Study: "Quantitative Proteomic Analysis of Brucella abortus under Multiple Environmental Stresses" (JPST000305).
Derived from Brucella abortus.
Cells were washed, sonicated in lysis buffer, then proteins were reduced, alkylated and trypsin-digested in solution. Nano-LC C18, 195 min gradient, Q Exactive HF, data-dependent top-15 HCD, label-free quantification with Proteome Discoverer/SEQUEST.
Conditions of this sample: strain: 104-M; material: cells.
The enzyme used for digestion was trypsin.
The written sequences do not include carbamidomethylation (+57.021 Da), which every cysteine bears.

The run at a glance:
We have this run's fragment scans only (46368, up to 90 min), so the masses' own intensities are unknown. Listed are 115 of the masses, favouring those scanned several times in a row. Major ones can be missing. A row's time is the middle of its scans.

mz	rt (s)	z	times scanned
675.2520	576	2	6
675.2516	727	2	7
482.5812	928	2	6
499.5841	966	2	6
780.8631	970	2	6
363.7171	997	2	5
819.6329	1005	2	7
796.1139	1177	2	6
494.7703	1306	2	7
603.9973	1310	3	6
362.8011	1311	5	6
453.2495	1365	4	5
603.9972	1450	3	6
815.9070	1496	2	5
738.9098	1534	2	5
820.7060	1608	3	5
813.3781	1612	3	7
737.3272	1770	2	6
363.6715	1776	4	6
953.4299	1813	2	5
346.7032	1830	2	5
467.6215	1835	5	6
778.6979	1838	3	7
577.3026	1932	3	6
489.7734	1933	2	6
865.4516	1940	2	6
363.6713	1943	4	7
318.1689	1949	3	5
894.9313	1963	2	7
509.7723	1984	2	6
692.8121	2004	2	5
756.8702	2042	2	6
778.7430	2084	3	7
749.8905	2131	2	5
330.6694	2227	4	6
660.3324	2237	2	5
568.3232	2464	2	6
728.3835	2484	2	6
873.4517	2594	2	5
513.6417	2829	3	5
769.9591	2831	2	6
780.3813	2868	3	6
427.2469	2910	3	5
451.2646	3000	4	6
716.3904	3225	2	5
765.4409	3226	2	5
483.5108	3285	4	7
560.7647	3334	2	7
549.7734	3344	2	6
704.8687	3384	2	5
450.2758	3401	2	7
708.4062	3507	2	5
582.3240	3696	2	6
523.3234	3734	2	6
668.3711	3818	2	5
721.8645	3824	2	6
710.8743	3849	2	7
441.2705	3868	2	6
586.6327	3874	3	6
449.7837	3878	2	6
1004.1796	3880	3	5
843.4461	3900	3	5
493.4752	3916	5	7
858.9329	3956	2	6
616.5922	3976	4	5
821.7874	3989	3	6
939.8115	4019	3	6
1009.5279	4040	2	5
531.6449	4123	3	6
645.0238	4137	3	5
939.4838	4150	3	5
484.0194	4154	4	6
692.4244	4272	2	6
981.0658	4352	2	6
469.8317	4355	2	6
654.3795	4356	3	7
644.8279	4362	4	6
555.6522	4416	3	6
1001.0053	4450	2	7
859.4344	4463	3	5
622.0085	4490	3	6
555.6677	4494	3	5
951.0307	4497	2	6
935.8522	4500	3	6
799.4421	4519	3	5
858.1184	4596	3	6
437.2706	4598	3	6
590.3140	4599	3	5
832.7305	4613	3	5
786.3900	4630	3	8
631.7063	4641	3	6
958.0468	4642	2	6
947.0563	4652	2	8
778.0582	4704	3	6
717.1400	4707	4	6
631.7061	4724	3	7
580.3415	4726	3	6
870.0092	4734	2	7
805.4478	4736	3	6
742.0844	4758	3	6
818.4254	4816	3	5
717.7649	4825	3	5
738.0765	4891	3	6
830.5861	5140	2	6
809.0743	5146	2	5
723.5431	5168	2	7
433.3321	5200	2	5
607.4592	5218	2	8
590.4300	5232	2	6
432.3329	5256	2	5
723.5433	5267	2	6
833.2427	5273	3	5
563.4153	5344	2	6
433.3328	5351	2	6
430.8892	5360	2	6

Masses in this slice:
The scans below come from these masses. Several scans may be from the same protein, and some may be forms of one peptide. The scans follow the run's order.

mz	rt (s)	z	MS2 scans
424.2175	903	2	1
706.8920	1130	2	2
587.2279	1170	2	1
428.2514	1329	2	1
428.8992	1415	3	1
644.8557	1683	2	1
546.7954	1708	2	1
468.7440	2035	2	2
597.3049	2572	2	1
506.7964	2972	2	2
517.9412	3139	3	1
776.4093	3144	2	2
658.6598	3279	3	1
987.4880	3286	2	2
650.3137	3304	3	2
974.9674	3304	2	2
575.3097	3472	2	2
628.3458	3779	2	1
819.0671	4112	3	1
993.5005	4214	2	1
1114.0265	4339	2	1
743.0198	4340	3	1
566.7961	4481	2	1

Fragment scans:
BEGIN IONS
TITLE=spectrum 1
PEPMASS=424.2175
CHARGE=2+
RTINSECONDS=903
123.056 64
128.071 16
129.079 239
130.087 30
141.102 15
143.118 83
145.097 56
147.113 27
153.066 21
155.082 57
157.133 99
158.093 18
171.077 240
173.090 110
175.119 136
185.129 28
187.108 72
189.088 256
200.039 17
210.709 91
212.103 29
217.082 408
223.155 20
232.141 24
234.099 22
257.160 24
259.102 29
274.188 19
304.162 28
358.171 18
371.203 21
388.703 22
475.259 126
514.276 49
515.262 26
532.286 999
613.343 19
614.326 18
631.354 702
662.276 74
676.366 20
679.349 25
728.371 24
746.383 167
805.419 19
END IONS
Explained peaks: y1-NH3 158.09 | y1 175.12 | a2 189.09 | b2 217.08 | y2-NH3 257.16 | int(GSN) 259.10 | y2 274.19 | int(VGSN) 358.17 | y3-NH3 371.20 | y4 475.26 | y5-H2O 514.28 | y5-NH3 515.26 | y5 532.29 | y6-H2O 613.34 | y6-NH3 614.33 | y6 631.35 | y7-H2O 728.37 | y7 746.38
Possible identities:
1. TDVGSNVR (0.99)
From: Aspartate--tRNA(Asp/Asn) ligase (aspS, Q57DZ8)

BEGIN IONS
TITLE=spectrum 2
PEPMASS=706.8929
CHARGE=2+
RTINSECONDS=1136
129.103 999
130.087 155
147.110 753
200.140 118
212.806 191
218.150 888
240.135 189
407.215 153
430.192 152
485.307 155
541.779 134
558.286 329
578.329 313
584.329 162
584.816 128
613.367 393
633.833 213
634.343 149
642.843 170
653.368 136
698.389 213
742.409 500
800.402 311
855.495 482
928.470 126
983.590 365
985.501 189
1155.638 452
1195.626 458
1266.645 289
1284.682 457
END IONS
Explained peaks: y1-H2O 129.10 | y1-NH3 130.09 | y2-H2O 200.14 | y2 218.15 | b2-H2O 240.14 | b4 430.19 | y5 485.31 | b11^2 541.78 | b5 558.29 | y12^2 578.33 | y7 613.37 | b13^2 633.83 | y13^2 642.84 | b6-H2O 653.37 | p-NH3^2 698.39 | y8 742.41 | y9 855.50 | b9 928.47 | y10 983.59 | b10 985.50 | y12 1155.64 | b12 1195.63 | y13 1284.68
Possible identities:
1. KEGDKLEGAGPIAK (0.99)
From: Aspartate--tRNA(Asp/Asn) ligase (aspS, Q57DZ8)

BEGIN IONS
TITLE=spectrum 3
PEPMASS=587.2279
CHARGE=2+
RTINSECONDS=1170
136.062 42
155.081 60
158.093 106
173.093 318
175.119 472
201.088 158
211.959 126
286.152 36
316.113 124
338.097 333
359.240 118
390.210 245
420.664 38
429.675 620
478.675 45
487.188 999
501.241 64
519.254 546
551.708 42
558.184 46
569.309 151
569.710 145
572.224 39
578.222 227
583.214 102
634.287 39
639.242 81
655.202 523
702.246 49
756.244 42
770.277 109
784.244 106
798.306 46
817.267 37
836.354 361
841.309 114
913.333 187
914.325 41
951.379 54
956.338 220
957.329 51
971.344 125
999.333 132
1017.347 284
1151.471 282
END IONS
Explained peaks: no ion series assigned
Possible identities: unknown

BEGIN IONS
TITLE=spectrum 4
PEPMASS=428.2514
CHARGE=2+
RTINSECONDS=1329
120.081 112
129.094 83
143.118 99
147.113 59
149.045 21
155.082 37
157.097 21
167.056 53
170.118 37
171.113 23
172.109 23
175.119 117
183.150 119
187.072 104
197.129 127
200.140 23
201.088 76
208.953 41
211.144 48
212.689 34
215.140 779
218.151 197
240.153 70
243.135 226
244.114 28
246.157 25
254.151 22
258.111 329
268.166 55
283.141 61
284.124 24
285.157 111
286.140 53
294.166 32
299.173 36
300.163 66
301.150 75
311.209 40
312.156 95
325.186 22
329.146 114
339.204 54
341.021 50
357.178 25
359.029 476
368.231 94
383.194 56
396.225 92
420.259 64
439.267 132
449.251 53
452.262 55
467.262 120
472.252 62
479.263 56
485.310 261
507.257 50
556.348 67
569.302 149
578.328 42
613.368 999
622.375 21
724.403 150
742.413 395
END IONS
Against scan 2, the neutral mass is about 557.28 Da lighter. The peaks in common include scan 2's y2, y5, y7 and y8.
Explained peaks: y1 147.11 | int(GP) 155.08 | int(PI-CO) 183.15 | int(EG) 187.07 | y2-H2O 200.14 | int(PI) 211.14 | a2 215.14 | y2 218.15 | b2 243.14 | int(EGA) 258.11 | int(GPI) 268.17 | int(GAGP) 283.14 | int(AGPI) 339.20 | y5 485.31 | b6-H2O 507.26 | y6 556.35 | y7 613.37 | y8-H2O 724.40 | y8 742.41
Possible identities:
1. LEGAGPIAK (0.99)
From: Aspartate--tRNA(Asp/Asn) ligase (aspS, Q57DZ8)

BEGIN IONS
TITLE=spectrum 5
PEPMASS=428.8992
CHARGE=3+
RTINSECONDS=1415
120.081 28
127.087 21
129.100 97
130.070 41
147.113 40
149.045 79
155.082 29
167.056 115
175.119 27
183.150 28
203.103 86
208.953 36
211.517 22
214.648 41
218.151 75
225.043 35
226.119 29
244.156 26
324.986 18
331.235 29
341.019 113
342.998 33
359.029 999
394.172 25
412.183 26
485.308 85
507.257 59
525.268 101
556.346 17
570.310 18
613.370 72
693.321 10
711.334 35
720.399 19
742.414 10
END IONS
Compared with scan 2, this peptide measures about 128.10 Da lighter. Recurring here: scan 2's y2, y5, y7 and y8.
Explained peaks: y1 147.11 | y4^2 214.65 | y2 218.15 | int(AGP) 226.12 | y3 331.24 | b4-H2O 412.18 | y5 485.31 | b5-H2O 525.27 | y6 556.35 | y7 613.37 | b7-H2O 711.33 | y8 742.41
Possible identities:
1. EGDKLEGAGPIAK (0.99)
From: Aspartate--tRNA(Asp/Asn) ligase (aspS, Q57DZ8)

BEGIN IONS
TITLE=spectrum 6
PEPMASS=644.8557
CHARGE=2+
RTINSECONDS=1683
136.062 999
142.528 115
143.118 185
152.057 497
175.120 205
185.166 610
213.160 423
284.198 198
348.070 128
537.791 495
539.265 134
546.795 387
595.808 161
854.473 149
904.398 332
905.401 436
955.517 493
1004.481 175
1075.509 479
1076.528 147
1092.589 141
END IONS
Explained peaks: y1 175.12 | y10-H2O^2 537.79 | y10^2 546.80 | y8 854.47 | y9 955.52 | y10 1092.59
Possible identities:
1. VPHTGEVSPLPR (0.90)
From: Beta-lactamase-related domain-containing protein (BruAb2_0256, Q579J3)

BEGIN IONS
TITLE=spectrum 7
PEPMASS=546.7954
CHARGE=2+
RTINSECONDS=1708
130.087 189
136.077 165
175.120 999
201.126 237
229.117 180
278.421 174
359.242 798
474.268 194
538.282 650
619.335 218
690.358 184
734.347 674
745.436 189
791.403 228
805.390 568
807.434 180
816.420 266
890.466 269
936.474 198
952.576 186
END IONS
Explained peaks: Y immonium 136.08 | y1 175.12 | y3 359.24 | y4 474.27 | p-NH3^2 538.28 | b6 734.35 | b7 805.39 | y8 936.47
Possible identities:
1. RIAYDDAIR (0.99)
From: Aspartate--tRNA(Asp/Asn) ligase (aspS, Q57DZ8)

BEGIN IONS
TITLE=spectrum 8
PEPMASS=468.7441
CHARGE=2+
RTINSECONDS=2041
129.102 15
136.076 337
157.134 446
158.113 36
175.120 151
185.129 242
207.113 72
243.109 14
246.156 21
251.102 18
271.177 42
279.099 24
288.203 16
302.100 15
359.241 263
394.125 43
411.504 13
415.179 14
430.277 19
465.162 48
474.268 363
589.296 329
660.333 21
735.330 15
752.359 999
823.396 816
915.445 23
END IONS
Against scan 7, this peptide measures about 156.10 Da lighter. Shared peaks include scan 7's y1, y3 and y4.
Explained peaks: Y immonium 136.08 | a2 157.13 | y1 175.12 | b2 185.13 | int(YD-CO) 251.10 | y2-NH3 271.18 | int(YD) 279.10 | y2 288.20 | int(DDA) 302.10 | y3 359.24 | int(YDD) 394.13 | int(AYDD) 465.16 | y4 474.27 | y5 589.30 | y6-NH3 735.33 | y6 752.36 | y7 823.40
Possible identities:
1. IAYDDAIR (0.99)
From: Aspartate--tRNA(Asp/Asn) ligase (aspS, Q57DZ8)

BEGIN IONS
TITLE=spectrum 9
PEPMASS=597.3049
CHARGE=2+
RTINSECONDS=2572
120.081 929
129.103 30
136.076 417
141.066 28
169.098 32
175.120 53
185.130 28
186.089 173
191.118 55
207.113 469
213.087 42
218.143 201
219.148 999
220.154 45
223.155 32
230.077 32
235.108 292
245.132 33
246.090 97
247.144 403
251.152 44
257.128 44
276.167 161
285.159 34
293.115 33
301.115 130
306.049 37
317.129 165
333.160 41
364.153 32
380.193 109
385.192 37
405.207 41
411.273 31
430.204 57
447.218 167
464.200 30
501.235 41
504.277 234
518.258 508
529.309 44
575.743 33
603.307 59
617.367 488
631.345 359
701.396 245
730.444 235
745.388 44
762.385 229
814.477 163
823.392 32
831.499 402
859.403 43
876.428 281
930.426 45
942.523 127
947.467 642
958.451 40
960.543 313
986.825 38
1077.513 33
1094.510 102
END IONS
Explained peaks: F immonium 120.08 | y1-H2O 129.10 | int(IA) 185.13 | int(AN) 186.09 | a2 219.15 | a2 M+1 220.15 | int(ND) 230.08 | int(MI) 245.13 | int(NM) 246.09 | b2 247.14 | int(AND) 301.12 | int(ANM) 317.13 | int(FAN) 333.16 | y8-NH3^2 430.20 | y4 447.22 | int(FANM) 464.20 | y5-NH3 501.24 | y5 518.26 | y6 631.35 | y7 762.39 | y8-NH3 859.40 | y8 876.43 | y9-NH3 930.43 | y9 947.47 | b9-H2O 958.45 | y10-NH3 1077.51
Possible identities:
1. VFANMIANDAK (0.99)
From: Aspartate--tRNA(Asp/Asn) ligase (aspS, Q57DZ8)
Probable second peptide in the scan: AYETIIVETR [z=2] - y1 175.12 | b2 235.11 | y2 276.17 | b3 364.15 | y3 405.21 | y4 504.28 | y5 617.37 | y6 730.44 | y7 831.50 | y8 960.54

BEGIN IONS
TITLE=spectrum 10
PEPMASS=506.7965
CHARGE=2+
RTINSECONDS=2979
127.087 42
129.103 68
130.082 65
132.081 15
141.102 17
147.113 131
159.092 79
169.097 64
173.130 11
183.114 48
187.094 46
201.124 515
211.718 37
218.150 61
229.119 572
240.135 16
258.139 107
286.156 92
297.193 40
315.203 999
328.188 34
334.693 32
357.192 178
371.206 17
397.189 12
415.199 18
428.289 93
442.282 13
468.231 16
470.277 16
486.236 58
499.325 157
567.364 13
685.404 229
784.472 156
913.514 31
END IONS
Explained peaks: y1-H2O 129.10 | int(PA-CO) 141.10 | y1 147.11 | W immonium 159.09 | int(PA) 169.10 | a2 201.12 | y2 218.15 | b2 229.12 | int(VW) 286.16 | y3-H2O 297.19 | y3 315.20 | b3 328.19 | y6-NH3^2 334.69 | int(VWA) 357.19 | int(WAI) 371.21 | int(EVW-H2O) 397.19 | int(EVW) 415.20 | y4 428.29 | int(VWAI) 470.28 | int(EVWA) 486.24 | y5 499.33 | y6 685.40 | y7 784.47 | y8 913.51
Possible identities:
1. VEVWAIPAK (0.99)
From: Aspartate--tRNA(Asp/Asn) ligase (aspS, Q57DZ8)

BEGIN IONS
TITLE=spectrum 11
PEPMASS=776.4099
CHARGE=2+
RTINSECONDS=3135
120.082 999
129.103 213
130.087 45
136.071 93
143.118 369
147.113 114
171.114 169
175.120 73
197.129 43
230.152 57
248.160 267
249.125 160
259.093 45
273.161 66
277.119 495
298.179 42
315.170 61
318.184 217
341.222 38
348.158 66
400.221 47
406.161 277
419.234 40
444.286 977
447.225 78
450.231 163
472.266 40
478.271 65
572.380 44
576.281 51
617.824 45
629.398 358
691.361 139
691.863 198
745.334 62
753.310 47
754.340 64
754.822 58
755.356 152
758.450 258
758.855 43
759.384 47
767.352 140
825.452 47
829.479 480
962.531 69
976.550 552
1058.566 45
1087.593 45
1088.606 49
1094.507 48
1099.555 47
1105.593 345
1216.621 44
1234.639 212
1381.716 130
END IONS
Explained peaks: F immonium 120.08 | y1-H2O 129.10 | y1-NH3 130.09 | a2 143.12 | y1 147.11 | b2 171.11 | int(PV) 197.13 | y2-H2O 230.15 | y2 248.16 | int(FE-CO) 249.13 | int(EE) 259.09 | int(FE) 277.12 | int(PVT) 298.18 | int(EGK) 315.17 | b3 318.18 | int(EFA) 348.16 | int(FEE) 406.16 | a4 419.23 | y4 444.29 | b4 447.23 | y5 572.38 | y11^2 617.82 | y6 629.40 | y12^2 691.36 | y12^2 M+1 691.86 | y7 758.45 | y8 829.48 | y9 976.55 | y10-H2O 1087.59 | y10-H2O M+1 1088.61 | y10 1105.59 | y11-H2O 1216.62 | y11 1234.64 | y12 1381.72
Possible identities:
1. GIFEEFAEGKPVTK (0.99)
From: Aspartate--tRNA(Asp/Asn) ligase (aspS, Q57DZ8)

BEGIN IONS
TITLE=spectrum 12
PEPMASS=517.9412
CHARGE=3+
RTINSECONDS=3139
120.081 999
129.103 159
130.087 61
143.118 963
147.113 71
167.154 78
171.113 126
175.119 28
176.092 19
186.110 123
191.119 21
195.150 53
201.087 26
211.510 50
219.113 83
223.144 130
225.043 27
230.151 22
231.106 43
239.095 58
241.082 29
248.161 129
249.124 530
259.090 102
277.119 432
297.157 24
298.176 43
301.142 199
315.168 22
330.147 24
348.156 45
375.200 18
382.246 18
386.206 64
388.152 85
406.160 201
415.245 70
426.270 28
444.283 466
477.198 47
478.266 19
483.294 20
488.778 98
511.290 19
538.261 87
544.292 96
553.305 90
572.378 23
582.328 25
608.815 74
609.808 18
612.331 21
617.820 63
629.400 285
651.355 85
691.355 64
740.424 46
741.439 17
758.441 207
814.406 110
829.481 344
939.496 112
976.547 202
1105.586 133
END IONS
The same neutral mass as scan 11, in a different charge state and at about the same time. Recurring here: scan 11's y5, y6, y7, y8, y9, y10, y11^2 and y12^2.
Explained peaks: F immonium 120.08 | y1-H2O 129.10 | y1-NH3 130.09 | a2 143.12 | y1 147.11 | b2 171.11 | int(FA-CO) 191.12 | int(AE) 201.09 | int(FA) 219.11 | y2-H2O 230.15 | y2 248.16 | int(FE-CO) 249.12 | int(FE) 277.12 | int(EGK-H2O) 297.16 | int(PVT) 298.18 | int(EGK) 315.17 | int(EFA-H2O) 330.15 | int(EFA) 348.16 | int(GKPV) 382.25 | int(AEGK) 386.21 | int(FEE-H2O) 388.15 | int(FEE) 406.16 | y8^2 415.25 | y4-H2O 426.27 | y4 444.28 | int(EEFA) 477.20 | y9^2 488.78 | y10-H2O^2 544.29 | y10^2 553.31 | y5 572.38 | y11-H2O^2 608.82 | y11^2 617.82 | y6 629.40 | y12^2 691.36 | y7 758.44 | y8 829.48 | y9 976.55 | y10 1105.59
Possible identities:
1. GIFEEFAEGKPVTK (0.99)
From: Aspartate--tRNA(Asp/Asn) ligase (aspS, Q57DZ8)

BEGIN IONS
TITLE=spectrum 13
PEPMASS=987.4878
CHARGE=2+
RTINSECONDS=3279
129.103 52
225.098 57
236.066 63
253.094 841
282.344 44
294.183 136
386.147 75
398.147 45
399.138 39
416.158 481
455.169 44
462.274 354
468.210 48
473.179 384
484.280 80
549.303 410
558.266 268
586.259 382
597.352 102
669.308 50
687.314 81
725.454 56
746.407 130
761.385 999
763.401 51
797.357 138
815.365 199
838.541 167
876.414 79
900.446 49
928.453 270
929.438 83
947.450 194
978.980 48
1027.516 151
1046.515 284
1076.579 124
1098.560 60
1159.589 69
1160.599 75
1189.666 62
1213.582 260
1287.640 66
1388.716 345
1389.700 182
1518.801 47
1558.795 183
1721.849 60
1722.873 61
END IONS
Explained peaks: y1-H2O 129.10 | a2 225.10 | b2 253.09 | y2 294.18 | b3-H2O 398.15 | b3 416.16 | b4-H2O 455.17 | y4 462.27 | int(PDSPA) 468.21 | b4 473.18 | y5 549.30 | a5 558.27 | b5 586.26 | b6-H2O 669.31 | b6 687.31 | y7 761.39 | b7-H2O 797.36 | b7 815.37 | y8 876.41 | b8 928.45 | y9-H2O 929.44 | y9 947.45 | p-NH3^2 978.98 | b9 1027.52 | y10 1046.52 | b10 1098.56 | y11 1159.59 | y11 M+1 1160.60 | b11 1213.58 | y12 1287.64 | y13 1388.72 | y15 1558.80 | y16 1721.85
Possible identities:
1. DHYGITQIVADPDSPAFK (0.99)
From: Aspartate--tRNA(Asp/Asn) ligase (aspS, Q57DZ8)

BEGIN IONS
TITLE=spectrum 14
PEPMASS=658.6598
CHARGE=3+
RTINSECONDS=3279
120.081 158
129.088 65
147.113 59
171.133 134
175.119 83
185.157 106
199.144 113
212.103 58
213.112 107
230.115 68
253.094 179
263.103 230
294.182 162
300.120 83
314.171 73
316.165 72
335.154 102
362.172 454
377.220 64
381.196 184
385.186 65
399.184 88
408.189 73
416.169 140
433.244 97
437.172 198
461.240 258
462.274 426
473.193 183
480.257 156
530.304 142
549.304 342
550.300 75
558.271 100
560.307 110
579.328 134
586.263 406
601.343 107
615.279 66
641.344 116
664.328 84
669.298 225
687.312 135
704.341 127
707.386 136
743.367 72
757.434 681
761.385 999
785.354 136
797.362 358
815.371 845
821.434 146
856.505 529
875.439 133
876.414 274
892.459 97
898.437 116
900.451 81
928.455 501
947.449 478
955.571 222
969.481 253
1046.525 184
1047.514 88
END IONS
The same neutral mass as scan 13, in a different charge state and at about the same time. Shared peaks include scan 13's b8, y2, y4, y5, y7, y8, y9 and y10.
Explained peaks: F immonium 120.08 | y1 147.11 | int(TQ-H2O) 212.10 | int(TQ) 230.12 | b2 253.09 | y2 294.18 | int(PDS) 300.12 | int(PAF) 316.17 | b6-H2O^2 335.15 | y7^2 381.20 | b7-H2O^2 399.18 | b7^2 408.19 | y4 462.27 | y5 549.30 | a5 558.27 | b5 586.26 | int(PDSPAF) 615.28 | y6 664.33 | b6-H2O 669.30 | b6 687.31 | y7-H2O 743.37 | y7 761.39 | b7-H2O 797.36 | b7 815.37 | y8 876.41 | b8 928.46 | y9 947.45 | y10 1046.53
Possible identities:
1. DHYGITQIVADPDSPAFK (0.99)
From: Aspartate--tRNA(Asp/Asn) ligase (aspS, Q57DZ8)
Probable second peptide in the scan: FDVVVVGAGGAGLR [z=2] - y1 175.12 | b2 263.10 | b3 362.17 | b4 461.24 | y6 530.30 | b5 560.31 | y7 601.34 | y9 757.43 | y10 856.51 | y11 955.57

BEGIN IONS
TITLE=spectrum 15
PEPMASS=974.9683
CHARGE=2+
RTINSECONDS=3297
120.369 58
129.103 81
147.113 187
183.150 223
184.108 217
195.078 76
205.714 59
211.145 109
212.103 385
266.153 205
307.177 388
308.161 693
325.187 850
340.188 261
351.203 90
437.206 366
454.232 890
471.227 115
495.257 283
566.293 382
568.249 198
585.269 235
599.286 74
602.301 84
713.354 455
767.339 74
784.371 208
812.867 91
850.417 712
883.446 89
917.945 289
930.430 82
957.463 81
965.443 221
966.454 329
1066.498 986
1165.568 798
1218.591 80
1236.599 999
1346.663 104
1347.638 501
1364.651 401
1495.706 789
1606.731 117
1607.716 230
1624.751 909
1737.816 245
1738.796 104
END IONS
Explained peaks: y1-H2O 129.10 | y1 147.11 | int(PI-CO) 183.15 | a2 184.11 | b2-NH3 195.08 | int(PI) 211.15 | b2 212.10 | b3-H2O 307.18 | b3-NH3 308.16 | b3 325.19 | int(PIE) 340.19 | y3 351.20 | b4-NH3 437.21 | b4 454.23 | int(PIEM) 471.23 | y5 495.26 | y6 566.29 | b5-NH3 568.25 | b5 585.27 | int(PIEMQ) 599.29 | y7 713.35 | b7-NH3 767.34 | b7 784.37 | y15^2 812.87 | y8 850.42 | b8 883.45 | y17^2 917.95 | y9 965.44 | p-NH3^2 966.45 | y10 1066.50 | y11 1165.57 | y12-H2O 1218.59 | y12 1236.60 | y13-H2O 1346.66 | y13-NH3 1347.64 | y13 1364.65 | y14 1495.71 | y15-H2O 1606.73 | y15-NH3 1607.72 | y15 1624.75 | y16 1737.82
Possible identities:
1. NPIEMQAVTDHFAGSGFK (0.99)
From: Aspartate--tRNA(Asp/Asn) ligase (aspS, Q57DZ8)

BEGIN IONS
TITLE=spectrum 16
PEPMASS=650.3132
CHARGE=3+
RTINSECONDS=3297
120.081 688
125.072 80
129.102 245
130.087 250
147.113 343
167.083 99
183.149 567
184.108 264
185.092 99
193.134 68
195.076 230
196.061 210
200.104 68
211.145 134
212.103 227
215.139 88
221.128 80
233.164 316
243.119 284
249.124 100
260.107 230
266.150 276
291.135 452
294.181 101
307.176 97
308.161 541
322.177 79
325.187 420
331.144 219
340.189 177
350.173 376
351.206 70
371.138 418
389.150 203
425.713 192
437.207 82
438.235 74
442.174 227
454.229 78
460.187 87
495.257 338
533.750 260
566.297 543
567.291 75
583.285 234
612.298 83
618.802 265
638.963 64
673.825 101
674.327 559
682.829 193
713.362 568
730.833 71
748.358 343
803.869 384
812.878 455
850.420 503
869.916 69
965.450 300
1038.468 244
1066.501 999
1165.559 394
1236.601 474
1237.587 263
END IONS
The same neutral mass as scan 15, at another charge and at about the same time. The peaks in common include scan 15's y6, y7, y8, y9, y10, y11, y12 and y15^2.
Explained peaks: F immonium 120.08 | y1-H2O 129.10 | y1-NH3 130.09 | y1 147.11 | int(PI-CO) 183.15 | a2 184.11 | b2-NH3 195.08 | int(QA) 200.10 | int(PI) 211.15 | b2 212.10 | int(MQ) 260.11 | y2 294.18 | b3-H2O 307.18 | b3-NH3 308.16 | int(PIE-H2O) 322.18 | b3 325.19 | int(MQA) 331.14 | int(PIE) 340.19 | y3 351.21 | int(EMQ-H2O) 371.14 | int(EMQ) 389.15 | y8^2 425.71 | b4-NH3 437.21 | y4 438.24 | b4 454.23 | int(EMQA) 460.19 | y5 495.26 | y10^2 533.75 | y6 566.30 | y11^2 583.29 | y17^3 612.30 | y12^2 618.80 | y13-H2O^2 673.83 | y13-NH3^2 674.33 | y13^2 682.83 | y7 713.36 | y14^2 748.36 | y15-H2O^2 803.87 | y15^2 812.88 | y8 850.42 | y9 965.45 | y10 1066.50 | y11 1165.56 | y12 1236.60
Possible identities:
1. NPIEMQAVTDHFAGSGFK (0.99)
From: Aspartate--tRNA(Asp/Asn) ligase (aspS, Q57DZ8)

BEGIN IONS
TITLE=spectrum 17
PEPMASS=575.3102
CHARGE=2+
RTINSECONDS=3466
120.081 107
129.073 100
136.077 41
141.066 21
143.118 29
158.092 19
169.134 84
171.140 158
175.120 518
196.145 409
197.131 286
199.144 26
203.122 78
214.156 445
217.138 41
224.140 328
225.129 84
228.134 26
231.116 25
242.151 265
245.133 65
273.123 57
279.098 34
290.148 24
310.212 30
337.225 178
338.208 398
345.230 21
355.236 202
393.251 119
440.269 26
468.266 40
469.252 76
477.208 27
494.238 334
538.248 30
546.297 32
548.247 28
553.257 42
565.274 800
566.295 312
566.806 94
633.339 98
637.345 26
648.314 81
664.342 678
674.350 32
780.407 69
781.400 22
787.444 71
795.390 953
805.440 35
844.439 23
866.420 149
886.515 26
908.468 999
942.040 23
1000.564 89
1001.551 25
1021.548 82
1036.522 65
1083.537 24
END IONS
Explained peaks: F immonium 120.08 | y1-NH3 158.09 | y1 175.12 | int(MV-CO) 203.12 | a2 214.16 | int(LM-CO) 217.14 | b2-H2O 224.14 | int(VAG) 228.13 | int(MV) 231.12 | b2 242.15 | int(LM) 245.13 | y2-NH3 273.12 | y2 290.15 | b3-H2O 337.23 | b3-NH3 338.21 | b3 355.24 | b4-H2O 468.27 | b4-NH3 469.25 | y4-NH3 477.21 | y4 494.24 | y5-NH3 548.25 | y5 565.27 | y6 664.34 | y7 795.39 | y8 908.47 | y9 1021.55
Possible identities:
1. QLLMVAGFDR (0.99)
From: Aspartate--tRNA(Asp/Asn) ligase (aspS, Q57DZ8)

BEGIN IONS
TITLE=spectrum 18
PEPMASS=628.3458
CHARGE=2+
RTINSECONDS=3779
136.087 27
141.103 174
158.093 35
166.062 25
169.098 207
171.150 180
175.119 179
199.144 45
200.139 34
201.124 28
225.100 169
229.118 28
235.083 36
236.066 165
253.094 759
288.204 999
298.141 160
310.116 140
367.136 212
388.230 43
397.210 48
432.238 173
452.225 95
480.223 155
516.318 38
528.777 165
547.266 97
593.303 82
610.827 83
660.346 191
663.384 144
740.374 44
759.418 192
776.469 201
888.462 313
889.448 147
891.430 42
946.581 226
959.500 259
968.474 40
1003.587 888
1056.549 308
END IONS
Explained peaks: y1-NH3 158.09 | y1 175.12 | int(ID-CO) 201.12 | a2 225.10 | int(ID) 229.12 | b2-H2O 235.08 | b2 253.09 | y2 288.20 | b3 310.12 | b4 367.14 | a5 452.23 | b5 480.22 | y4 516.32 | b6 593.30 | y5 663.38 | b7 740.37 | y6 776.47 | y8 946.58 | y9 1003.59
Possible identities:
1. DHGGILFIDLR (0.99)
From: Aspartate--tRNA(Asp/Asn) ligase (aspS, Q57DZ8)

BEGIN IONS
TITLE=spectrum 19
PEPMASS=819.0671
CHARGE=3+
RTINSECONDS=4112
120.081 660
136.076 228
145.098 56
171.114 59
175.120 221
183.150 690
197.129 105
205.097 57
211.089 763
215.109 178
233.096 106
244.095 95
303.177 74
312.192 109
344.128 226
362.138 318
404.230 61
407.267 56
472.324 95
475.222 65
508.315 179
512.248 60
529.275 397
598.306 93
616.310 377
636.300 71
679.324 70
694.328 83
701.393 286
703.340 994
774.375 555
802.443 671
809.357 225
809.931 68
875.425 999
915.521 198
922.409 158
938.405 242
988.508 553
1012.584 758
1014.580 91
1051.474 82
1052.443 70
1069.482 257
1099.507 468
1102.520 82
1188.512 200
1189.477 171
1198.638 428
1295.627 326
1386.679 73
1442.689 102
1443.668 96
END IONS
Explained peaks: F immonium 120.08 | int(IG) 171.11 | y1 175.12 | a2 205.10 | b2 233.10 | int(NE) 244.10 | y3 303.18 | int(TPI) 312.19 | b3-H2O 344.13 | b3 362.14 | b4 475.22 | y5-NH3 512.25 | y5 529.28 | y6-H2O 598.31 | y6 616.31 | b6 679.32 | y7 703.34 | y8 774.38 | y9 875.43 | b8 922.41 | y10 988.51 | b9-H2O 1051.47 | b9-NH3 1052.44 | b9 1069.48 | y12 1198.64
Possible identities:
1. MTEIGFNEFSTPILTASSPEGAR (0.99)
From: Aspartate--tRNA(Asp/Asn) ligase (aspS, Q57DZ8)
Probable second peptide in the scan: LLDAAEHYDAPVFPITGGDLLAR [z=3] - y4 472.32 | y7 701.39 | y8 802.44 | y10 1012.58 | b10 1099.51 | b12 1295.63

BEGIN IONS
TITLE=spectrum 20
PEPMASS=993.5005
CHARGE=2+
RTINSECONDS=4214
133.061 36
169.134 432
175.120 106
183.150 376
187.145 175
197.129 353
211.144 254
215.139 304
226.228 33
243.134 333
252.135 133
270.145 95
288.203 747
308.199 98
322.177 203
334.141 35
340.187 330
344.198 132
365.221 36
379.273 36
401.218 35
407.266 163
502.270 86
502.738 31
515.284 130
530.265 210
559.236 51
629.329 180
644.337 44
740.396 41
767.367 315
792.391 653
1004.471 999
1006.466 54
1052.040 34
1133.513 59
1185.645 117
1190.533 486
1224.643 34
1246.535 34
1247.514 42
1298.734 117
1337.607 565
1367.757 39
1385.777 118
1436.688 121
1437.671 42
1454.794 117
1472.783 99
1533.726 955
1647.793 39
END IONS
Explained peaks: int(PV-CO) 169.13 | y1 175.12 | int(LP-CO) 183.15 | int(PV) 197.13 | int(LP) 211.14 | a2 215.14 | b2 243.13 | y2 288.20 | int(PLP) 308.20 | b3-H2O 322.18 | int(FGE) 334.14 | b3 340.19 | int(PVF) 344.20 | int(PVFG) 401.22 | int(PLPV) 407.27 | y8^2 502.74 | int(PVFGE) 530.27 | y5 629.33 | y13^2 767.37 | y6 792.39 | y8 1004.47 | y9 1133.51 | y10 1190.53 | y11 1337.61 | y12 1436.69 | y13 1533.73
Possible identities:
1. ELPLPVFGEPDYPEDIR (0.99)
From: Aspartate--tRNA(Asp/Asn) ligase (aspS, Q57DZ8)

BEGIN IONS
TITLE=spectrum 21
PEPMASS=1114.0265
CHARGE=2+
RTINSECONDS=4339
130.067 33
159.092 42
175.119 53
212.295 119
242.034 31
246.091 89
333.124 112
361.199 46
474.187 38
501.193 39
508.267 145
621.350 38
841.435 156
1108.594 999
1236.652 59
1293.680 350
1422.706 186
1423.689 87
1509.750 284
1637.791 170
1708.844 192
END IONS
Explained peaks: W immonium 159.09 | y1 175.12 | b2 246.09 | b3 333.12 | y2 361.20 | b4-H2O 501.19 | y3 508.27 | y4 621.35 | y6 841.44 | y9 1108.59 | y10 1236.65 | y11 1293.68 | y12 1422.71 | y13 1509.75 | y15 1708.84
Possible identities:
1. MNSWAQSEGQPGLGYIFWR (0.99)
From: Aspartate--tRNA(Asp/Asn) ligase (aspS, Q57DZ8)

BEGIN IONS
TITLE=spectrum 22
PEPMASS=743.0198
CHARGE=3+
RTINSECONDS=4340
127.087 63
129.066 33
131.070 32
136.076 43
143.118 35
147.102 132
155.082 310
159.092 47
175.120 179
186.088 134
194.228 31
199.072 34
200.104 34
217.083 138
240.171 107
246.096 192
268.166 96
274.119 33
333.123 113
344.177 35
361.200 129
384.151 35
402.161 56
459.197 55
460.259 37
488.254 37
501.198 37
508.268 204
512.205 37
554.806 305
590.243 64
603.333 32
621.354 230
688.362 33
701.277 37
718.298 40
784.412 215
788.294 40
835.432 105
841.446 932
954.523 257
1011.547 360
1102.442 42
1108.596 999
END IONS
The same neutral mass as scan 21, in a different charge state and at about the same time. The peaks in common include scan 21's b3, y1, y2, y3, y4, y6 and y9.
Explained peaks: int(PG-CO) 127.09 | Y immonium 136.08 | int(PG) 155.08 | W immonium 159.09 | y1 175.12 | int(GQ) 186.09 | int(SE-H2O) 199.07 | int(AQ) 200.10 | int(SE) 217.08 | int(PGL) 268.17 | int(SW) 274.12 | b3 333.12 | y2-NH3 344.18 | y2 361.20 | int(QSEG) 402.16 | int(PGLGY) 488.25 | b4-H2O 501.20 | y3 508.27 | y9^2 554.81 | b5 590.24 | y4 621.35 | b6-NH3 701.28 | b6 718.30 | y5 784.41 | b7-NH3 788.29 | y6 841.45 | y7 954.52 | y8 1011.55 | b10-NH3 1102.44 | y9 1108.60
Possible identities:
1. MNSWAQSEGQPGLGYIFWR (0.99)
From: Aspartate--tRNA(Asp/Asn) ligase (aspS, Q57DZ8)

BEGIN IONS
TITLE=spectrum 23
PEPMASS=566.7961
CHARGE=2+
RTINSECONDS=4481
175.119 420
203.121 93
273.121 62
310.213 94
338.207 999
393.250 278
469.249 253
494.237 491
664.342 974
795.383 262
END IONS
Against scan 17, the neutral mass is about 17.03 Da lighter. Shared peaks include scan 17's y1, y4, y6 and y7. Moved by the same mass: scan 17's b3 to 338.21.
Explained peaks: y1 175.12 | y2-NH3 273.12 | a3 310.21 | b3 338.21 | b4 469.25 | y4 494.24 | y6 664.34 | y7 795.38
Possible identities:
1. [-17.0265]-QLLMVAGFDR (0.90)
From: Aspartate--tRNA(Asp/Asn) ligase (aspS, Q57DZ8)

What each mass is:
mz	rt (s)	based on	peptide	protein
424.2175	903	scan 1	TDVGSNVR	aspS
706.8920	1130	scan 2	KEGDKLEGAGPIAK	aspS
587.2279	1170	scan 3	unlabelled	-
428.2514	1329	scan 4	LEGAGPIAK	aspS
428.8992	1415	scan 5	EGDKLEGAGPIAK	aspS
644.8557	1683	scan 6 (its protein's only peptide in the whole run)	VPHTGEVSPLPR	Beta-lactamase-related domain-containing protein (Q579J3) (rests on one peptide)
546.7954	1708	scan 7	RIAYDDAIR	aspS
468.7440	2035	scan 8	IAYDDAIR	aspS
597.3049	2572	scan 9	VFANMIANDAK	aspS
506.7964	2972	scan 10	VEVWAIPAK	aspS
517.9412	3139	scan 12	GIFEEFAEGKPVTK	aspS
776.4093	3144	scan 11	GIFEEFAEGKPVTK	aspS
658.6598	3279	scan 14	DHYGITQIVADPDSPAFK	aspS
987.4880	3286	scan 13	DHYGITQIVADPDSPAFK	aspS
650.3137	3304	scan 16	NPIEMQAVTDHFAGSGFK	aspS
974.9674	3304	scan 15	NPIEMQAVTDHFAGSGFK	aspS
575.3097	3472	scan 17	QLLMVAGFDR	aspS
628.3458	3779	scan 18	DHGGILFIDLR	aspS
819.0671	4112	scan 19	MTEIGFNEFSTPILTASSPEGAR	aspS
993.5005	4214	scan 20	ELPLPVFGEPDYPEDIR	aspS
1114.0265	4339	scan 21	MNSWAQSEGQPGLGYIFWR	aspS
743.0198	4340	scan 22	MNSWAQSEGQPGLGYIFWR	aspS
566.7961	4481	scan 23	[-17.0265]-QLLMVAGFDR	aspS

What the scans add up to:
- Scans 1, 2, 4, 5, 7, 8, 9, 10, 11, 12, 13, 14, 15, 16, 17, 18, 19, 20, 21, 22 and 23: 16 peptides of Aspartate--tRNA(Asp/Asn) ligase (aspS, Q57DZ8). These scans cover residues 15-22, 32-60, 109-125, 156-178, 203-212, 259-272, 276-284, 295-332 and 343-375 of its 595 residues.